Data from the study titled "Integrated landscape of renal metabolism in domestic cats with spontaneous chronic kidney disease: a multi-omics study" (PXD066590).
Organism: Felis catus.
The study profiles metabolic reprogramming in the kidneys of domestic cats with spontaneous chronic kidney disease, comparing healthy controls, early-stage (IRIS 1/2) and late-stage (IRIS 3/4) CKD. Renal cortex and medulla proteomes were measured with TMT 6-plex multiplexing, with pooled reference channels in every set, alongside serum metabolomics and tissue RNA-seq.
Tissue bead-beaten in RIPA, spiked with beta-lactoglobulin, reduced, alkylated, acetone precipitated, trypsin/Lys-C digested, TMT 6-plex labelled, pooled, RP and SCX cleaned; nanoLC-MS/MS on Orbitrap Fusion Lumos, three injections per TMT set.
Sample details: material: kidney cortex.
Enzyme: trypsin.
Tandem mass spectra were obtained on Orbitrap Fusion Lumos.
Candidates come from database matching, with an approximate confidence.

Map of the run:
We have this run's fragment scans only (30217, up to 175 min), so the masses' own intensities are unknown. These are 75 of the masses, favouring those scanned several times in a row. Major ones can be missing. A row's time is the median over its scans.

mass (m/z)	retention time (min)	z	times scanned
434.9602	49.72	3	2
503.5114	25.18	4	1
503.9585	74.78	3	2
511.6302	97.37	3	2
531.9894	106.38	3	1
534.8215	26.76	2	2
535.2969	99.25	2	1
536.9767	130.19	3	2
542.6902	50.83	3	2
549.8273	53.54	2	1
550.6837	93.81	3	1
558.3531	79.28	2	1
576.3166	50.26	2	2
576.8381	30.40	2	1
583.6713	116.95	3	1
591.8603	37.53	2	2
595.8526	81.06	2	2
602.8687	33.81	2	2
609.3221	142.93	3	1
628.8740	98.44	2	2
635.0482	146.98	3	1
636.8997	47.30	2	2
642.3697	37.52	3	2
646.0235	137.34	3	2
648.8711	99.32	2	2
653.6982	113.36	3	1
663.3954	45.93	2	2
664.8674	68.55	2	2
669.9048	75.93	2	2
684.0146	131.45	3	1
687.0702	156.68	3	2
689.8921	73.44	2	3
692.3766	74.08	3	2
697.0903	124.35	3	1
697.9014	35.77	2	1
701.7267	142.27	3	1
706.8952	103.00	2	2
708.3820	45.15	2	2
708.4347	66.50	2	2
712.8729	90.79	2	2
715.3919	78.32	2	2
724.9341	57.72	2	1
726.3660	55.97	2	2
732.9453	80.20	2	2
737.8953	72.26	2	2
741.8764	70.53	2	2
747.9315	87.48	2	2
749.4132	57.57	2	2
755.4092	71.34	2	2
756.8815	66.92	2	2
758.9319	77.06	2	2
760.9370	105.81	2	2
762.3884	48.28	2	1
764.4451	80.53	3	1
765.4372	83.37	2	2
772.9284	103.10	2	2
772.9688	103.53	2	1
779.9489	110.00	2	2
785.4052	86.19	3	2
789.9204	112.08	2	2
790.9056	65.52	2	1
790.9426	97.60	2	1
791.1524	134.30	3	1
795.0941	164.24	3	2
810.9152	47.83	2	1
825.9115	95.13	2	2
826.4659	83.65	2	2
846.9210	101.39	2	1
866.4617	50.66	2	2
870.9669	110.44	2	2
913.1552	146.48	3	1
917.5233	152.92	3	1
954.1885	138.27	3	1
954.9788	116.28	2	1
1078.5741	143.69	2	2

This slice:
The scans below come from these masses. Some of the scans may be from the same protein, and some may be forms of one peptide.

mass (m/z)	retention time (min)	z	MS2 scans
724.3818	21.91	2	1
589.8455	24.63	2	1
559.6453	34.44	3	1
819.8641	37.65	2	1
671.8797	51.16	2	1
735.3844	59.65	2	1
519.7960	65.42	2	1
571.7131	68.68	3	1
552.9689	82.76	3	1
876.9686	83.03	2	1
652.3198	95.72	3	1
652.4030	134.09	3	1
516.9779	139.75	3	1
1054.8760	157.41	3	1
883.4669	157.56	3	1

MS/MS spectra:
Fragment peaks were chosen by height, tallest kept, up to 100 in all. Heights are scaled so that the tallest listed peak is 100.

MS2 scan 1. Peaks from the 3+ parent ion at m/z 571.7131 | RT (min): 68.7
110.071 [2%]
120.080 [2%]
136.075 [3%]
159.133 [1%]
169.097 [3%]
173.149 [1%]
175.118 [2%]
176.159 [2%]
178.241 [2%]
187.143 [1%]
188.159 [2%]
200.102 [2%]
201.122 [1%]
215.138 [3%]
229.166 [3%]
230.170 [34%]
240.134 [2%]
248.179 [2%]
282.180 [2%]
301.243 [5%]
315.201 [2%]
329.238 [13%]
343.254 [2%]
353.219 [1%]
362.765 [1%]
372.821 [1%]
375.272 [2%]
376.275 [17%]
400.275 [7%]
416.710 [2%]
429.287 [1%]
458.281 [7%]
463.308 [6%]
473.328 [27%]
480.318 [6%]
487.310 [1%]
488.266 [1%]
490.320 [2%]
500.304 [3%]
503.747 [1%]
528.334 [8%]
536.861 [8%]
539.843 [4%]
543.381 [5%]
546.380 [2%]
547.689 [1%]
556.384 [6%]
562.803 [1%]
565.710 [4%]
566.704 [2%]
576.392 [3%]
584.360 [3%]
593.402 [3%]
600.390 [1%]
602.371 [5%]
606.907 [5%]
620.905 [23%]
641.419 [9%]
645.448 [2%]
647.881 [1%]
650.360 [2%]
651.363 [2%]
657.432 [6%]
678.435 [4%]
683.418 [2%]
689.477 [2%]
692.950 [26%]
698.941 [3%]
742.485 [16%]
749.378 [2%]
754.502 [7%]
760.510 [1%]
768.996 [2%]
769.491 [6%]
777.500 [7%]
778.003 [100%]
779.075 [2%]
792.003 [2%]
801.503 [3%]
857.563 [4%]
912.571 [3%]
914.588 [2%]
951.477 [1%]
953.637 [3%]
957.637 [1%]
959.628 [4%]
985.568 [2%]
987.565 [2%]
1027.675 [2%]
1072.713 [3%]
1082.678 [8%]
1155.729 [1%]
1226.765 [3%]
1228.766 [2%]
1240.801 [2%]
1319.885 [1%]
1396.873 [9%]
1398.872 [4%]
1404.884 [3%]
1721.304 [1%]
Match: (+229.16)-VAQILK(+229.16)EPK(+229.16) 99%
Matched peaks:
ion	m/z
y1	376.275
y2	473.328
y3	602.371
y4	959.628
y4(2+)	480.318
y5	1072.713
y5(2+)	536.861
y6(2+)	593.402
y7(2+)	657.432
y8(2+)	692.950
b1	329.238
b2	400.275
b3	528.334
b4	641.419
b5	754.502
b6(2+)	556.384
b7	1240.801
b7(2+)	620.905
y3-18	584.360
a1	301.243
precursor-18(3+)	565.710
int(LK(+229.16)E)	600.390
cleaved tag	230.170

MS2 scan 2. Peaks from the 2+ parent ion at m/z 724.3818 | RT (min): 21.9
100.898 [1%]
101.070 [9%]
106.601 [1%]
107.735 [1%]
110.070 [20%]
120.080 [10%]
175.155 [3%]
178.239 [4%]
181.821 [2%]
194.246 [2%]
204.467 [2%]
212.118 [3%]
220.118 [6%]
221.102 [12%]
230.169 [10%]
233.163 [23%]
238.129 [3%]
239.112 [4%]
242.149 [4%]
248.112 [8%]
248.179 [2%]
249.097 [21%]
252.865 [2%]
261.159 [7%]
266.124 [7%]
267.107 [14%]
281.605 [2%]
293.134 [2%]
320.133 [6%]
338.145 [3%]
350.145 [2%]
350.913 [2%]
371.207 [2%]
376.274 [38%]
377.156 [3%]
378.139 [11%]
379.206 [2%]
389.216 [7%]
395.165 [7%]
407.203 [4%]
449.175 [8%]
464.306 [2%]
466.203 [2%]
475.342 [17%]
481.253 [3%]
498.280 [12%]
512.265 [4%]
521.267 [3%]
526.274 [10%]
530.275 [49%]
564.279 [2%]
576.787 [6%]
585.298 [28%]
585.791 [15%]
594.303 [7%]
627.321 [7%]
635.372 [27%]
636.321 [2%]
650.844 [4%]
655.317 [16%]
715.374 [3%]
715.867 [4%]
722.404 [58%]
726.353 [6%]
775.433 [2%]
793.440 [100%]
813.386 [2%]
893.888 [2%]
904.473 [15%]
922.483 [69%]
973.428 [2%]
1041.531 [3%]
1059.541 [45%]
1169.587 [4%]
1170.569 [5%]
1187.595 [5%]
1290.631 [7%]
Match: FIQHEASC(+57.02)VK(+229.16) 99%
Matched peaks:
ion	m/z
y1	376.274
y2	475.342
y3	635.372
y4	722.404
y5	793.440
y6	922.483
y7	1059.541
y7(2+)	530.275
y8	1187.595
y8(2+)	594.303
y9(2+)	650.844
b2	261.159
b3	389.216
b4	526.274
b5	655.317
b6	726.353
b7	813.386
y5-18	775.433
y6-18	904.473
y7-18	1041.531
y7-18(2+)	521.267
y8-18	1169.587
y8-17	1170.569
y8-18(2+)	585.298
y8-17(2+)	585.791
b3-18	371.207
a2	233.163
a4	498.280
a5	627.321
precursor-18(2+)	715.374
precursor-17(2+)	715.867
int(QH-28)	238.129
int(HE-28)	239.112
int(IQ)	242.149
int(HE-18)	249.097
int(QH)	266.124
int(HE)	267.107
int(HEA-18)	320.133
int(HEA)	338.145
int(QHE-18)	377.156
int(IQH)	379.206
int(QHE)	395.165
int(QHEA)	466.203
Q immonium	101.070
H immonium	110.070
F immonium	120.080
cleaved tag	230.169

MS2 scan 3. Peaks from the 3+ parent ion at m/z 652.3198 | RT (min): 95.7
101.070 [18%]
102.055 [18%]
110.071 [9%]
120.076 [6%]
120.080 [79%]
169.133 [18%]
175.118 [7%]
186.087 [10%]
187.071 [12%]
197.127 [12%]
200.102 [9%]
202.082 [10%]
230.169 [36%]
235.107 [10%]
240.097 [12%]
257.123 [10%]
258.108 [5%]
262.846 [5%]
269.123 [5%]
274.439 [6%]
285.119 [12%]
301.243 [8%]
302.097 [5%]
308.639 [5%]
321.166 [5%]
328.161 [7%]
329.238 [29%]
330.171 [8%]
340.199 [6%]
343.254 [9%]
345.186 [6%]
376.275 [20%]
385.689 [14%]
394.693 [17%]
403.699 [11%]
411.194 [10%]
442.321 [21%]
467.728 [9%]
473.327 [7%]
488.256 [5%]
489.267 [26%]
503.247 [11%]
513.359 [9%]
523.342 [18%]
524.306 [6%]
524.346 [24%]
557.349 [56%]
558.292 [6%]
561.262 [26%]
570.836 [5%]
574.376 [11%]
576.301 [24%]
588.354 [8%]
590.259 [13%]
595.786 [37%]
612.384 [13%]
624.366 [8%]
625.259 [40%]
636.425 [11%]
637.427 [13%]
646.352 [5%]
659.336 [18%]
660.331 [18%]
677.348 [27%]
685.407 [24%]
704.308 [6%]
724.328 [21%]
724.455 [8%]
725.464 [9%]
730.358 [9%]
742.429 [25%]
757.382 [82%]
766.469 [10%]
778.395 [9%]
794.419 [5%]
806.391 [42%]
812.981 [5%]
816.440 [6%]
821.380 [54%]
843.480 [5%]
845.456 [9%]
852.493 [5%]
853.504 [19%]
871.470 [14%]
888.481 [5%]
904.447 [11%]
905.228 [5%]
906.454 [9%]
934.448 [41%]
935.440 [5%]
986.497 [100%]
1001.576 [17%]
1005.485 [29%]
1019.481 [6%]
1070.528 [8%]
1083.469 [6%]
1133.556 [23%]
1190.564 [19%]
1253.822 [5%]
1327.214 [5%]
Match: no confident match

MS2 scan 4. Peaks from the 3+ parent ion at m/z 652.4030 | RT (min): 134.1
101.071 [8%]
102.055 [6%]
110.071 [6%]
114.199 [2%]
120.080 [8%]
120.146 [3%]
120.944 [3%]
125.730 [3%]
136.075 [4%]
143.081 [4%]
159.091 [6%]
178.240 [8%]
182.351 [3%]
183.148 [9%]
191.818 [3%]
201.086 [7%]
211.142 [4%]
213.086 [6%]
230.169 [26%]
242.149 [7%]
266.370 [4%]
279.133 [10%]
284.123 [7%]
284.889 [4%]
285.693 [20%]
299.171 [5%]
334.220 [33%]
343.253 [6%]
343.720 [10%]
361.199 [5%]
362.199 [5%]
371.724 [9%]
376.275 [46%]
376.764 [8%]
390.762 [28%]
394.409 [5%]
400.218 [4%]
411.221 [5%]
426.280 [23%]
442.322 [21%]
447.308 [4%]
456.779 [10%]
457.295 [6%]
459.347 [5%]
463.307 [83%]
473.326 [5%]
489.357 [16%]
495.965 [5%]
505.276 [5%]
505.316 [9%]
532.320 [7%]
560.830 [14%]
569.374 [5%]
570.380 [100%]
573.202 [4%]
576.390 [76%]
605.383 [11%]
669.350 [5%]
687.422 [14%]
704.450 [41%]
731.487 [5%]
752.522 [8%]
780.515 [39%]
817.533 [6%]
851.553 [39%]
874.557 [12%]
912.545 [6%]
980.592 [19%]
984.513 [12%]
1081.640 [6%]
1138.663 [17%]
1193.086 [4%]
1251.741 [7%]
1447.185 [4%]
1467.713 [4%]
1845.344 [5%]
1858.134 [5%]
Match: (+229.16)-IVQPLAETGLQLSK(+229.16) 99%
Matched peaks:
ion	m/z
y1	376.275
y2	463.307
y3	576.390
y4	704.450
y5	817.533
y6	874.557
b1	343.253
b2	442.322
b3	570.380
b5	780.515
b6	851.553
b7	980.592
b8	1081.640
b9	1138.663
b10	1251.741
y4-17	687.422
y4-18(2+)	343.720
a5	752.522
int(PL-28)	183.148
int(AE)	201.086
int(PL)	211.142
int(LQ)	242.149
int(GLQ)	299.171
int(TGLQ)	400.218
int(PLAE)	411.221
Q immonium	101.071
E immonium	102.055
cleaved tag	230.169

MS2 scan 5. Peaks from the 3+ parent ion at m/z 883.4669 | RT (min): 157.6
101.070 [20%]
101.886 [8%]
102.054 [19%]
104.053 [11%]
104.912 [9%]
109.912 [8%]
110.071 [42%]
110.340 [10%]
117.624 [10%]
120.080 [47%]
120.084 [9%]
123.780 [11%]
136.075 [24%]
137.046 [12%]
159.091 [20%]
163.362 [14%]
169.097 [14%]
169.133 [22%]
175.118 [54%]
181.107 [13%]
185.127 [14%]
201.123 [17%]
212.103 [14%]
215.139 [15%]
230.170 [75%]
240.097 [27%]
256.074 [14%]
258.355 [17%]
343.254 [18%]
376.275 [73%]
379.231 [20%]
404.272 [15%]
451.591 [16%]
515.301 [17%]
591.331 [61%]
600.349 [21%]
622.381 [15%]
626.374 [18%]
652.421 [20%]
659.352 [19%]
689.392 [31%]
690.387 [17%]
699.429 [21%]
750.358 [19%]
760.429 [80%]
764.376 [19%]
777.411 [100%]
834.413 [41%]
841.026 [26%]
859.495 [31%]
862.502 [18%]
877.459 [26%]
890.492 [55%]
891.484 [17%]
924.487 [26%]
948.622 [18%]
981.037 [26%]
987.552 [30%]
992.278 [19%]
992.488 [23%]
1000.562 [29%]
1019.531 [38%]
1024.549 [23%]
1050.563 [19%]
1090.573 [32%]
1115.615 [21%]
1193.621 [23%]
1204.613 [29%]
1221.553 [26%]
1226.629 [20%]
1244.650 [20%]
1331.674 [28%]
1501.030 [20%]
Match: (+229.16)-VFDWIEANLSEQQVASNTLVR 99%
Matched peaks:
ion	m/z
y1	175.118
y6	689.392
y7	760.429
y8	859.495
y9	987.552
y10	1115.615
y11	1244.650
y12	1331.674
b3	591.331
b4	777.411
b5	890.492
b6	1019.531
b7	1090.573
b8	1204.613
y11-18	1226.629
a5	862.502
precursor-18(3+)	877.459
Q immonium	101.070
E immonium	102.054
F immonium	120.080
W immonium	159.091
cleaved tag	230.170

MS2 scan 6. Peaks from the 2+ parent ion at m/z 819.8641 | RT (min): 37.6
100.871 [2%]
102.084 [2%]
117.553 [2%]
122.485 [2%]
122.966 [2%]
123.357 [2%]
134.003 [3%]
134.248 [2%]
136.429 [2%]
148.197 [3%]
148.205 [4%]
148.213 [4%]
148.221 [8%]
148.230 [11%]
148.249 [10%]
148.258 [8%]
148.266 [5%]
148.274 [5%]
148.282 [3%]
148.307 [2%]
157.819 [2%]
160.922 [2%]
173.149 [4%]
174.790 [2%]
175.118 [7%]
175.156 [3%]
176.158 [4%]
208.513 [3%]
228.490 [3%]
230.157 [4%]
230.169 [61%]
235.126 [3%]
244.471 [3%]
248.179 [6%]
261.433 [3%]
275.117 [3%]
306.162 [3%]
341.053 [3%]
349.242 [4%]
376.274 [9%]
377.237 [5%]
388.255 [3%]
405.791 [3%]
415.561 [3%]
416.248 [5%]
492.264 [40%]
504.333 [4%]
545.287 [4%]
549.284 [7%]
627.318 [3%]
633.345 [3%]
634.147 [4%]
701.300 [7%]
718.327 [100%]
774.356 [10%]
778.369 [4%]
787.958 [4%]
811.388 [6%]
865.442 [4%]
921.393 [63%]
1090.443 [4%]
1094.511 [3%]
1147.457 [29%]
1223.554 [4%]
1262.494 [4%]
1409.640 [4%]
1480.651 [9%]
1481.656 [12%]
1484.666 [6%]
Match: (+229.16)-FDGPC(+57.02)DPC(+57.02)QSAR 90%
Matched peaks:
ion	m/z
y1	175.118
y6	718.327
y9	1090.443
y10	1147.457
y11	1262.494
b1	377.237
b2	492.264
b3	549.284
b6	921.393
y6-17	701.300
a1	349.242
cleaved tag	230.169

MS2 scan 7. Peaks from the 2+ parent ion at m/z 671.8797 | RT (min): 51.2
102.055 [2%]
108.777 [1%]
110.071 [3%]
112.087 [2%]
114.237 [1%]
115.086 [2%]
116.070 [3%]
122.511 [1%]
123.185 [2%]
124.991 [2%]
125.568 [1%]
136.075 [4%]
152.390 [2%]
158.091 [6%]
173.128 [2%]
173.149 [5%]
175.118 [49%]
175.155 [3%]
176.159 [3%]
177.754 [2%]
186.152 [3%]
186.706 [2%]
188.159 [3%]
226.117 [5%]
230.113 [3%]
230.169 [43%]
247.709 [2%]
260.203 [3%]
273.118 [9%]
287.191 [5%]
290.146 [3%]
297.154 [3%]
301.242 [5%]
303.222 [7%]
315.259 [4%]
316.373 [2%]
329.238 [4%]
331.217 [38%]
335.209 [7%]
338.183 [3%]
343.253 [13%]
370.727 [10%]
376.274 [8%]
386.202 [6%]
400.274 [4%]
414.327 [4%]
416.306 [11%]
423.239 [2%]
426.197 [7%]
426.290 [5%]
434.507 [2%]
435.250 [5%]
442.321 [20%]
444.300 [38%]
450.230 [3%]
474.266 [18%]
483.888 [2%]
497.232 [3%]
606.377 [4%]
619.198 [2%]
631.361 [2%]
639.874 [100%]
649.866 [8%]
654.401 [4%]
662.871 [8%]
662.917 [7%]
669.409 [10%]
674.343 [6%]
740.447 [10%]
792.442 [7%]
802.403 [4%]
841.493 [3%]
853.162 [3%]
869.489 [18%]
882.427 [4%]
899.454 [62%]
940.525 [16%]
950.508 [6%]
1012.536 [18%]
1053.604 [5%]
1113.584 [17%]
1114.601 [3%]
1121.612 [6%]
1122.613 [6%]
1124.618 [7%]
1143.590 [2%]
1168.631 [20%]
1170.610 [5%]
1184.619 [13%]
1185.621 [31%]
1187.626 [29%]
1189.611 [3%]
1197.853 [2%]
Match: (+229.16)-TLPQAEALDR 99%
Matched peaks:
ion	m/z
y1	175.118
y2	290.146
y4	474.266
y6	674.343
y7	802.403
y8	899.454
y8(2+)	450.230
y9	1012.536
b1	331.217
b2	444.300
b4	669.409
b5	740.447
b6	869.489
b7	940.525
b8	1053.604
b9	1168.631
y1-17	158.091
y2-17	273.118
y3-17	386.202
y8-17	882.427
b2-18	426.290
a1	303.222
a2	416.306
a6	841.493
precursor-18(2+)	662.871
int(PQ)	226.117
int(PQA)	297.154
int(PQAE)	426.197
int(PQAEA)	497.232
E immonium	102.055
R-17 immonium	112.087
cleaved tag	230.169

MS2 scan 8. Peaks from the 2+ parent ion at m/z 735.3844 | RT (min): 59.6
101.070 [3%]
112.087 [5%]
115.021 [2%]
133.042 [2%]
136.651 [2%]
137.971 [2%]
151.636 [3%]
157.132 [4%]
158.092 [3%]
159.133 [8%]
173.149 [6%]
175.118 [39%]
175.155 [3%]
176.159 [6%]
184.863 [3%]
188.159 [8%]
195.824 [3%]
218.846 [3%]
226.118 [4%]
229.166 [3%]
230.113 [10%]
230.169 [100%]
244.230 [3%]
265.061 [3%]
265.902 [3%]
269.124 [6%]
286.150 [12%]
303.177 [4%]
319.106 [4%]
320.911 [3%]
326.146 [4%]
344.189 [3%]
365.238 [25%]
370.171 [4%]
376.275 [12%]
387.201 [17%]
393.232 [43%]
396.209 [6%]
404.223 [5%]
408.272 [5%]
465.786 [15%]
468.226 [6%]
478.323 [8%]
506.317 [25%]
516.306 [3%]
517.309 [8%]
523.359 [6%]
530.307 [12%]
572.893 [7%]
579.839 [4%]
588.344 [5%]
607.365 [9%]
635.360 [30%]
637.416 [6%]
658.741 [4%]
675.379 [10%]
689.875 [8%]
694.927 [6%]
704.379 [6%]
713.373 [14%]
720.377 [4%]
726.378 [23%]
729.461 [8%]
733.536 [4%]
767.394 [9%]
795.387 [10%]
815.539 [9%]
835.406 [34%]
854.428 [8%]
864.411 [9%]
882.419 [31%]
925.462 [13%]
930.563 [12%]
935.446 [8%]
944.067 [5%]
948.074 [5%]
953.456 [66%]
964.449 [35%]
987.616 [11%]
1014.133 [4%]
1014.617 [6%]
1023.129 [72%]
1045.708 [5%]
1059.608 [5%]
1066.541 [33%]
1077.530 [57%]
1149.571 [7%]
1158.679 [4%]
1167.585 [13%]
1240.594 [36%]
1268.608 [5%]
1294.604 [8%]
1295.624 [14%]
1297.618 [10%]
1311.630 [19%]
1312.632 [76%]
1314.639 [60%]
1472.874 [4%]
Match: (+229.16)-YLEC(+57.02)SALTQR 99%
Matched peaks:
ion	m/z
y1	175.118
y2	303.177
y3	404.223
y4	517.309
y5	588.344
y6	675.379
y7	835.406
y8	964.449
y9	1077.530
b1	393.232
b2	506.317
b3	635.360
b4	795.387
b5	882.419
b6	953.456
b7	1066.541
b8	1167.585
y1-17	158.092
y2-17	286.150
y3-17	387.201
b5-18	864.411
b6-18	935.446
b8-18	1149.571
a1	365.238
a2	478.323
a3	607.365
a4	767.394
a5	854.428
a6	925.462
precursor-18(2+)	726.378
int(TQ)	230.113
int(C(+57.02)SA)	319.106
Q immonium	101.070
R-17 immonium	112.087
C(cam) immonium	133.042
cleaved tag	230.169

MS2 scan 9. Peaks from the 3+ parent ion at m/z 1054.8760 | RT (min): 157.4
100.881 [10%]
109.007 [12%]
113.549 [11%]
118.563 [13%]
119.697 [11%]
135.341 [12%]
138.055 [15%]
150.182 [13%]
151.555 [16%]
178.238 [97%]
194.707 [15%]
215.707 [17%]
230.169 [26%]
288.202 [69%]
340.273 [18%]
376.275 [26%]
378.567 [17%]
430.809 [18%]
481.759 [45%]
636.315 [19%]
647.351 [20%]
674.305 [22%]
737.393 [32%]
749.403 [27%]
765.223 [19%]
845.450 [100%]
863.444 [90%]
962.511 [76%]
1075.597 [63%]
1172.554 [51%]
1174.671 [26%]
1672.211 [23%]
Match: (+229.16)-EYGGLNVLVNNAGIAFQPDDPTPFDIR with an M+1 precursor 90%
Matched peaks:
ion	m/z
y2	288.202
y5	647.351
y7	845.450
y10	1172.554
b4	636.315
b5	749.403
b6	863.444
b7	962.511
b8	1075.597
b9	1174.671
cleaved tag	230.169

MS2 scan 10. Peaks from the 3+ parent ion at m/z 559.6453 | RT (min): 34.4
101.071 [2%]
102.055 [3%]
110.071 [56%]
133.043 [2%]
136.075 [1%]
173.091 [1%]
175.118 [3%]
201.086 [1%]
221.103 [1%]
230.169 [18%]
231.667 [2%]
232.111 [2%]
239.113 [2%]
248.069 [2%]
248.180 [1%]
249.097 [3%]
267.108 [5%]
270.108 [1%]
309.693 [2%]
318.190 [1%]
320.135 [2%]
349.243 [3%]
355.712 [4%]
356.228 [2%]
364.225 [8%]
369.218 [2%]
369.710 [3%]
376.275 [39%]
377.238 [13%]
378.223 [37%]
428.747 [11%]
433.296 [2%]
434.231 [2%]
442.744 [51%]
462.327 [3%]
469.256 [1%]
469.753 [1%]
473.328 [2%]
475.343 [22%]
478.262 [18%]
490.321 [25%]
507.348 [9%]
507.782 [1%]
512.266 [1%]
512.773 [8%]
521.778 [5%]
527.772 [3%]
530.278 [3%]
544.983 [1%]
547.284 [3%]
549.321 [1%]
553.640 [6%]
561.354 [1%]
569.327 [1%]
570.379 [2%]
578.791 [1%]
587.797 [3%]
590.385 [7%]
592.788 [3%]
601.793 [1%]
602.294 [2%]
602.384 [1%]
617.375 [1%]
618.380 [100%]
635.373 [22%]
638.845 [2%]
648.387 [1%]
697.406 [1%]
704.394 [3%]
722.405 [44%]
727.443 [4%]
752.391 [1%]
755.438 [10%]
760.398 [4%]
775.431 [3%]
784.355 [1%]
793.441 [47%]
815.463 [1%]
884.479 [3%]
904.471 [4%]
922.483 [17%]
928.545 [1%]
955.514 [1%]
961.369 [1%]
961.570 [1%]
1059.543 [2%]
Compared with scan 2, the neutral mass is about 229.17 Da heavier. Shared peaks include scan 2's y1, y2, y3, y4, y5, y6, y7 and y7(2+). Shifted by that mass: scan 2's b2 to 490.321, b3 to 618.380, b4 to 755.438, b5 to 884.479, b6 to 955.514.
Match: (+229.16)-FIQHEASC(+57.02)VK(+229.16) 99%
Matched peaks:
ion	m/z
y1	376.275
y2	475.343
y3	635.373
y3(2+)	318.190
y4	722.405
y5	793.441
y6	922.483
y7	1059.543
y7(2+)	530.278
b1	377.238
b2	490.321
b3	618.380
b4	755.438
b4(2+)	378.223
b5	884.479
b5(2+)	442.744
b6	955.514
b6(2+)	478.262
b7(2+)	521.778
b8(2+)	601.793
y4-18	704.394
y5-18	775.431
y6-18	904.471
b4-18(2+)	369.218
b4-17(2+)	369.710
b5-17(2+)	434.231
b6-18(2+)	469.256
b6-17(2+)	469.753
b7-18(2+)	512.773
b8-18(2+)	592.788
a1	349.243
a2	462.327
a3	590.385
a4	727.443
precursor-18(3+)	553.640
int(EA-28)	173.091
int(EA)	201.086
int(HE-28)	239.113
int(SC(+57.02))	248.069
int(HE-18)	249.097
int(HE)	267.108
Q immonium	101.071
E immonium	102.055
H immonium	110.071
C(cam) immonium	133.043
cleaved tag	230.169
b8(2+)+i	602.294

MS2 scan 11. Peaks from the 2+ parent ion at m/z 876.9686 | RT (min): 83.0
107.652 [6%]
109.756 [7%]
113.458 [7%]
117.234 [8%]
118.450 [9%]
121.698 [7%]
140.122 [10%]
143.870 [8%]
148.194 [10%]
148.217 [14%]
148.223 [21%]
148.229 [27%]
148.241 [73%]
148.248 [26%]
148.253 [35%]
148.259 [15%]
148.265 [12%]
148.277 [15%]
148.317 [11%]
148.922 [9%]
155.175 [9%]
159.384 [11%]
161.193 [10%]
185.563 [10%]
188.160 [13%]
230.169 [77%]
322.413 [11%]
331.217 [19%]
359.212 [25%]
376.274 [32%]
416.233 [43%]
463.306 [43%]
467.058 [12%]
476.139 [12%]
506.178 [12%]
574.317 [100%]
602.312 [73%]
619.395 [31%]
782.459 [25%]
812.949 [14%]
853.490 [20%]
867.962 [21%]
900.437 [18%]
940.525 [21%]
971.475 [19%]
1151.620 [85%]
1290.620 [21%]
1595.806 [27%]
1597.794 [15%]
Match: (+229.16)-EGWPNSAYGVSK(+229.16) 99%
Matched peaks:
ion	m/z
y1	376.274
y2	463.306
y4	619.395
y5	782.459
y6	853.490
y7	940.525
y9	1151.620
b1	359.212
b2	416.233
b3	602.312
b6	900.437
b7	971.475
b10	1290.620
a1	331.217
a3	574.317
precursor-18(2+)	867.962
cleaved tag	230.169

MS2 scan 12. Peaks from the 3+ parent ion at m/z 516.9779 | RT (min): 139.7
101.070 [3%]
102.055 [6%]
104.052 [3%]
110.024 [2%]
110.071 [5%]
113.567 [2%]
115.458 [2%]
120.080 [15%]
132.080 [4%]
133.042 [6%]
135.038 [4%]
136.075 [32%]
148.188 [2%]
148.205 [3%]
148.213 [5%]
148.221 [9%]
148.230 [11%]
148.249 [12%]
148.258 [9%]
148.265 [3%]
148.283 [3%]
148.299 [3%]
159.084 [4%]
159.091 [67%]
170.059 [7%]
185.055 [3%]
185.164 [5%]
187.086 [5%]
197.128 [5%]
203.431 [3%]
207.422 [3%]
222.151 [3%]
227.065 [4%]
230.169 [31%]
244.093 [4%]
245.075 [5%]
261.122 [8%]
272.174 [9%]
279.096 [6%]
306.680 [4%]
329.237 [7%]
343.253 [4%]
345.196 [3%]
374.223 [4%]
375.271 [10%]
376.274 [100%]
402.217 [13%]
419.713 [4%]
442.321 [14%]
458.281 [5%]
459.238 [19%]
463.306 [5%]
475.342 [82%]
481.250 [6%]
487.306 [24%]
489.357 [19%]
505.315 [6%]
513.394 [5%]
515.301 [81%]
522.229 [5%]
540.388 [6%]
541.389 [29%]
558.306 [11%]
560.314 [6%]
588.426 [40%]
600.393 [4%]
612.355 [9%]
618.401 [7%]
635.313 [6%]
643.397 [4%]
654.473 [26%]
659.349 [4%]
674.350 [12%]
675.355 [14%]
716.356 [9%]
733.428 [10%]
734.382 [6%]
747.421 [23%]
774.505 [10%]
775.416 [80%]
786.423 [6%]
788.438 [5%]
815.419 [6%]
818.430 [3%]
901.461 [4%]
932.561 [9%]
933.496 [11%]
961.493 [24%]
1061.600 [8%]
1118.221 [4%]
Match: (+229.16)-DGIPYWIVK(+229.16) 99%
Matched peaks:
ion	m/z
y1	376.274
y2	475.342
y3	588.426
y4	774.505
b1	345.196
b2	402.217
b3	515.301
b4	612.355
b5	775.416
b6	961.493
a2	374.223
a3	487.306
a5	747.421
a6	933.496
int(PY)	261.122
int(PYWIV)	659.349
Y immonium	136.075
W immonium	159.091
cleaved tag	230.169

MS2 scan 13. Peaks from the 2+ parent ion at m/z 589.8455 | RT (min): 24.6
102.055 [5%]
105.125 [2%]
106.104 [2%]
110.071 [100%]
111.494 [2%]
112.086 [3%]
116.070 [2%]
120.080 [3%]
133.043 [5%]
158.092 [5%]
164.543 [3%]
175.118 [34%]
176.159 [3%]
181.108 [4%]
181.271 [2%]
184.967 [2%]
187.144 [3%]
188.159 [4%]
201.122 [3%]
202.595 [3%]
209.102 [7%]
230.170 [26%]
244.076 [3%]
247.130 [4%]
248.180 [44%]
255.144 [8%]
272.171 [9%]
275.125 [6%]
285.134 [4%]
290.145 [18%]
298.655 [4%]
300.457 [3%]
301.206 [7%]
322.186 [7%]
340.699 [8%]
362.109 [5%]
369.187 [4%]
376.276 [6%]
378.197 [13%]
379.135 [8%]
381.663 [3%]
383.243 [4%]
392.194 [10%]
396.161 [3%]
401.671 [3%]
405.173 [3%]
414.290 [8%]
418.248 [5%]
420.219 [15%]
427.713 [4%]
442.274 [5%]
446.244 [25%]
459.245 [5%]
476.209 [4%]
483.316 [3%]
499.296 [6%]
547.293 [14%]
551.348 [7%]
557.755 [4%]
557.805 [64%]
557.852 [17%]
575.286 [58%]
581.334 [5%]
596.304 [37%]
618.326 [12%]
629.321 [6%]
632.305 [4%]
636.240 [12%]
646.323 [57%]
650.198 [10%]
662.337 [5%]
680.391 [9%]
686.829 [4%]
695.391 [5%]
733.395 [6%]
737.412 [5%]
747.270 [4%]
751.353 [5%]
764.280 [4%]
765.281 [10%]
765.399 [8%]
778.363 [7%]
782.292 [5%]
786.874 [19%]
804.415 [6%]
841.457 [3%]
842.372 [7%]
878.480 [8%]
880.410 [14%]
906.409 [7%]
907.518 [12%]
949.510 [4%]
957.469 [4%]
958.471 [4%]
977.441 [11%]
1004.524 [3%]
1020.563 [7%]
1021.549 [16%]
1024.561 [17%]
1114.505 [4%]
Match: (+229.16)-ALHELNPR 99%
Matched peaks:
ion	m/z
y1	175.118
y2	272.171
y4	499.296
y6	765.399
y7	878.480
b1	301.206
b2	414.290
b3	551.348
b4	680.391
b4(2+)	340.699
b6	907.518
y1-17	158.092
y2-17	255.144
y3-17	369.187
precursor-17(2+)	581.334
E immonium	102.055
H immonium	110.071
R-17 immonium	112.086
cleaved tag	230.170

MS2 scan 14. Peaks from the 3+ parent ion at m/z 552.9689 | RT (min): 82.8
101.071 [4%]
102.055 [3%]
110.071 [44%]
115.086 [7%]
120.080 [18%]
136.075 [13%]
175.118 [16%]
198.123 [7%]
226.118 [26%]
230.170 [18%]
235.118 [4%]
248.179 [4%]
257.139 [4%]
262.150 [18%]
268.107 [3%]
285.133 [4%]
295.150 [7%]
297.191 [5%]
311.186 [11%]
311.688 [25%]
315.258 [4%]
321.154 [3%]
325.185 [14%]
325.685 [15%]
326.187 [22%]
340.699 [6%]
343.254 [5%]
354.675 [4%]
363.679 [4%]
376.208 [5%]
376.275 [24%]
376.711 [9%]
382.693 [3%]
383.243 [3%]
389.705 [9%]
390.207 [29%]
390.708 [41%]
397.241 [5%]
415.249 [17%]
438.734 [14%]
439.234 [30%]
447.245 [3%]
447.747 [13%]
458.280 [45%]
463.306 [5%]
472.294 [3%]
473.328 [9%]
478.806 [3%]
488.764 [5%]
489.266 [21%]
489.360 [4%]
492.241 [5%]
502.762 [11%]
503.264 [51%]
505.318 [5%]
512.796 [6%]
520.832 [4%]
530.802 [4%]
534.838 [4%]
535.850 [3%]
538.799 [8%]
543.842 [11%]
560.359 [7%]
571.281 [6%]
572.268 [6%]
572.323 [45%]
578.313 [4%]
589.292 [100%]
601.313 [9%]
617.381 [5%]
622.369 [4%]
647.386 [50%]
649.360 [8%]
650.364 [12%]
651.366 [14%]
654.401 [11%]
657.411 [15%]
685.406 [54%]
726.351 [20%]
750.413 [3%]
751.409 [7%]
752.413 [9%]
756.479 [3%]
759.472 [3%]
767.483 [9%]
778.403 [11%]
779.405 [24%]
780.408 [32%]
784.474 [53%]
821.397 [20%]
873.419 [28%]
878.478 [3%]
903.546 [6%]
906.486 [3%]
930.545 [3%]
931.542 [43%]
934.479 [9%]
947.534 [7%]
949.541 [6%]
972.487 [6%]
Match: (+229.16)-LDNIVFHPTESR 99%
Matched peaks:
ion	m/z
y1	175.118
y2	262.150
y4	492.241
y5	589.292
y5(2+)	295.150
y6	726.351
y6(2+)	363.679
y7	873.419
y8	972.487
b1	343.254
b2	458.280
b3	572.323
b4	685.406
b5	784.474
b6	931.542
y5-18	571.281
y5-17	572.268
y6-18(2+)	354.675
a1	315.258
a4	657.411
a5	756.479
a6	903.546
E immonium	102.055
H immonium	110.071
F immonium	120.080
cleaved tag	230.170

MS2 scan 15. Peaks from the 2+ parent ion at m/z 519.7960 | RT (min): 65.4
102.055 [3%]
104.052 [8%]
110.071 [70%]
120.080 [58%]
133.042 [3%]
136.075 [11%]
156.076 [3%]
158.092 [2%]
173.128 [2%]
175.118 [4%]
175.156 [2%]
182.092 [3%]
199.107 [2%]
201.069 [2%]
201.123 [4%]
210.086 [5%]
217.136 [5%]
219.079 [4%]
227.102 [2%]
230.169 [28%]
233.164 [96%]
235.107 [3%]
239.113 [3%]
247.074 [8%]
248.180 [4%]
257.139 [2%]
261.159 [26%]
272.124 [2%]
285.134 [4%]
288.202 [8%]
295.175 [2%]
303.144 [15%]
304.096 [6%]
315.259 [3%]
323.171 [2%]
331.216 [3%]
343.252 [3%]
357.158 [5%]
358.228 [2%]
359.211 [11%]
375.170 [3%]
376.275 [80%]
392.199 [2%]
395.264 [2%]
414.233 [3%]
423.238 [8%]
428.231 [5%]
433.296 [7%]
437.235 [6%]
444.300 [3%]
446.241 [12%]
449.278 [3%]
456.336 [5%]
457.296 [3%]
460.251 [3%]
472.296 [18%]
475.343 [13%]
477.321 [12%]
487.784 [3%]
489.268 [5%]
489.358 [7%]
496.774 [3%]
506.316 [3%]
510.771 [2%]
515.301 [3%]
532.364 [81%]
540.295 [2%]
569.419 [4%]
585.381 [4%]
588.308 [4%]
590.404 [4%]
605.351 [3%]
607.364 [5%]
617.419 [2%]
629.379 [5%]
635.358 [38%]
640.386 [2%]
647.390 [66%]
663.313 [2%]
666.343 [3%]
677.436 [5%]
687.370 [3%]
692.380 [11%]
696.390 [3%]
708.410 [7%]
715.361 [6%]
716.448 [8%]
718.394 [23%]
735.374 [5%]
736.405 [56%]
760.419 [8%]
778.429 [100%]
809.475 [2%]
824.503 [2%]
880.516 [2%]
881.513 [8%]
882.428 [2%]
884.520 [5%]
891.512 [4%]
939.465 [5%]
Match: FIMDGVK(+229.16) 99%
Matched peaks:
ion	m/z
y1	376.275
y2	475.343
y3	532.364
y4	647.390
y5	778.429
y6	891.512
b2	261.159
b3	392.199
b6	663.313
y4-18	629.379
y5-18	760.419
a2	233.164
int(MD-28)	219.079
int(MD)	247.074
int(DGV)	272.124
int(MDG)	304.096
M immonium	104.052
F immonium	120.080
cleaved tag	230.169

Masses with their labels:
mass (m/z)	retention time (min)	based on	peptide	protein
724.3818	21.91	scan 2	FIQHEASC(+57.02)VK(+229.16)	Complement C3 (A0ABI8ASK7)
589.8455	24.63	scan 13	(+229.16)-ALHELNPR	C9orf64
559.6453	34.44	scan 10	(+229.16)-FIQHEASC(+57.02)VK(+229.16)	Complement C3 (A0ABI8ASK7)
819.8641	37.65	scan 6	(+229.16)-FDGPC(+57.02)DPC(+57.02)QSAR	AGRN
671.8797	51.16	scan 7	(+229.16)-TLPQAEALDR	AK3
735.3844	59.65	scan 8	(+229.16)-YLEC(+57.02)SALTQR	RAC1
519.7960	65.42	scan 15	FIMDGVK(+229.16)	Complement C3 (A0ABI8ASK7)
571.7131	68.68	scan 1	(+229.16)-VAQILK(+229.16)EPK(+229.16)	ATP5PO
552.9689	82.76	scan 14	(+229.16)-LDNIVFHPTESR	ACAD11
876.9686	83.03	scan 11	(+229.16)-EGWPNSAYGVSK(+229.16)	CBR3
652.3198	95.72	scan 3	unknown	-
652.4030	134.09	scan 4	(+229.16)-IVQPLAETGLQLSK(+229.16)	ACAD11
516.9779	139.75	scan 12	(+229.16)-DGIPYWIVK(+229.16)	Cathepsin H (A0ABI7ZE74)
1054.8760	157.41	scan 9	(+229.16)-EYGGLNVLVNNAGIAFQPDDPTPFDIR with an M+1 precursor	CBR3
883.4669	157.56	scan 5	(+229.16)-VFDWIEANLSEQQVASNTLVR	EIF4G1

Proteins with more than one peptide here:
- Scans 2, 10 and 15: 2 peptides of Complement C3 (C3, A0ABI8ASK7). These scans cover residues 714-723 and 921-927 of its 1741 residues.
- Scans 4 and 14: 2 peptides of Acyl-CoA dehydrogenase family member 11 (ACAD11, A0ABI8A4X9). These scans cover residues 225-236 and 344-357 of its 781 residues.
- Scans 9 and 11: 2 peptides of Carbonyl reductase (NADPH) (CBR3, A0ABI8AHP1). These scans cover residues 80-106 and 187-198 of its 277 residues.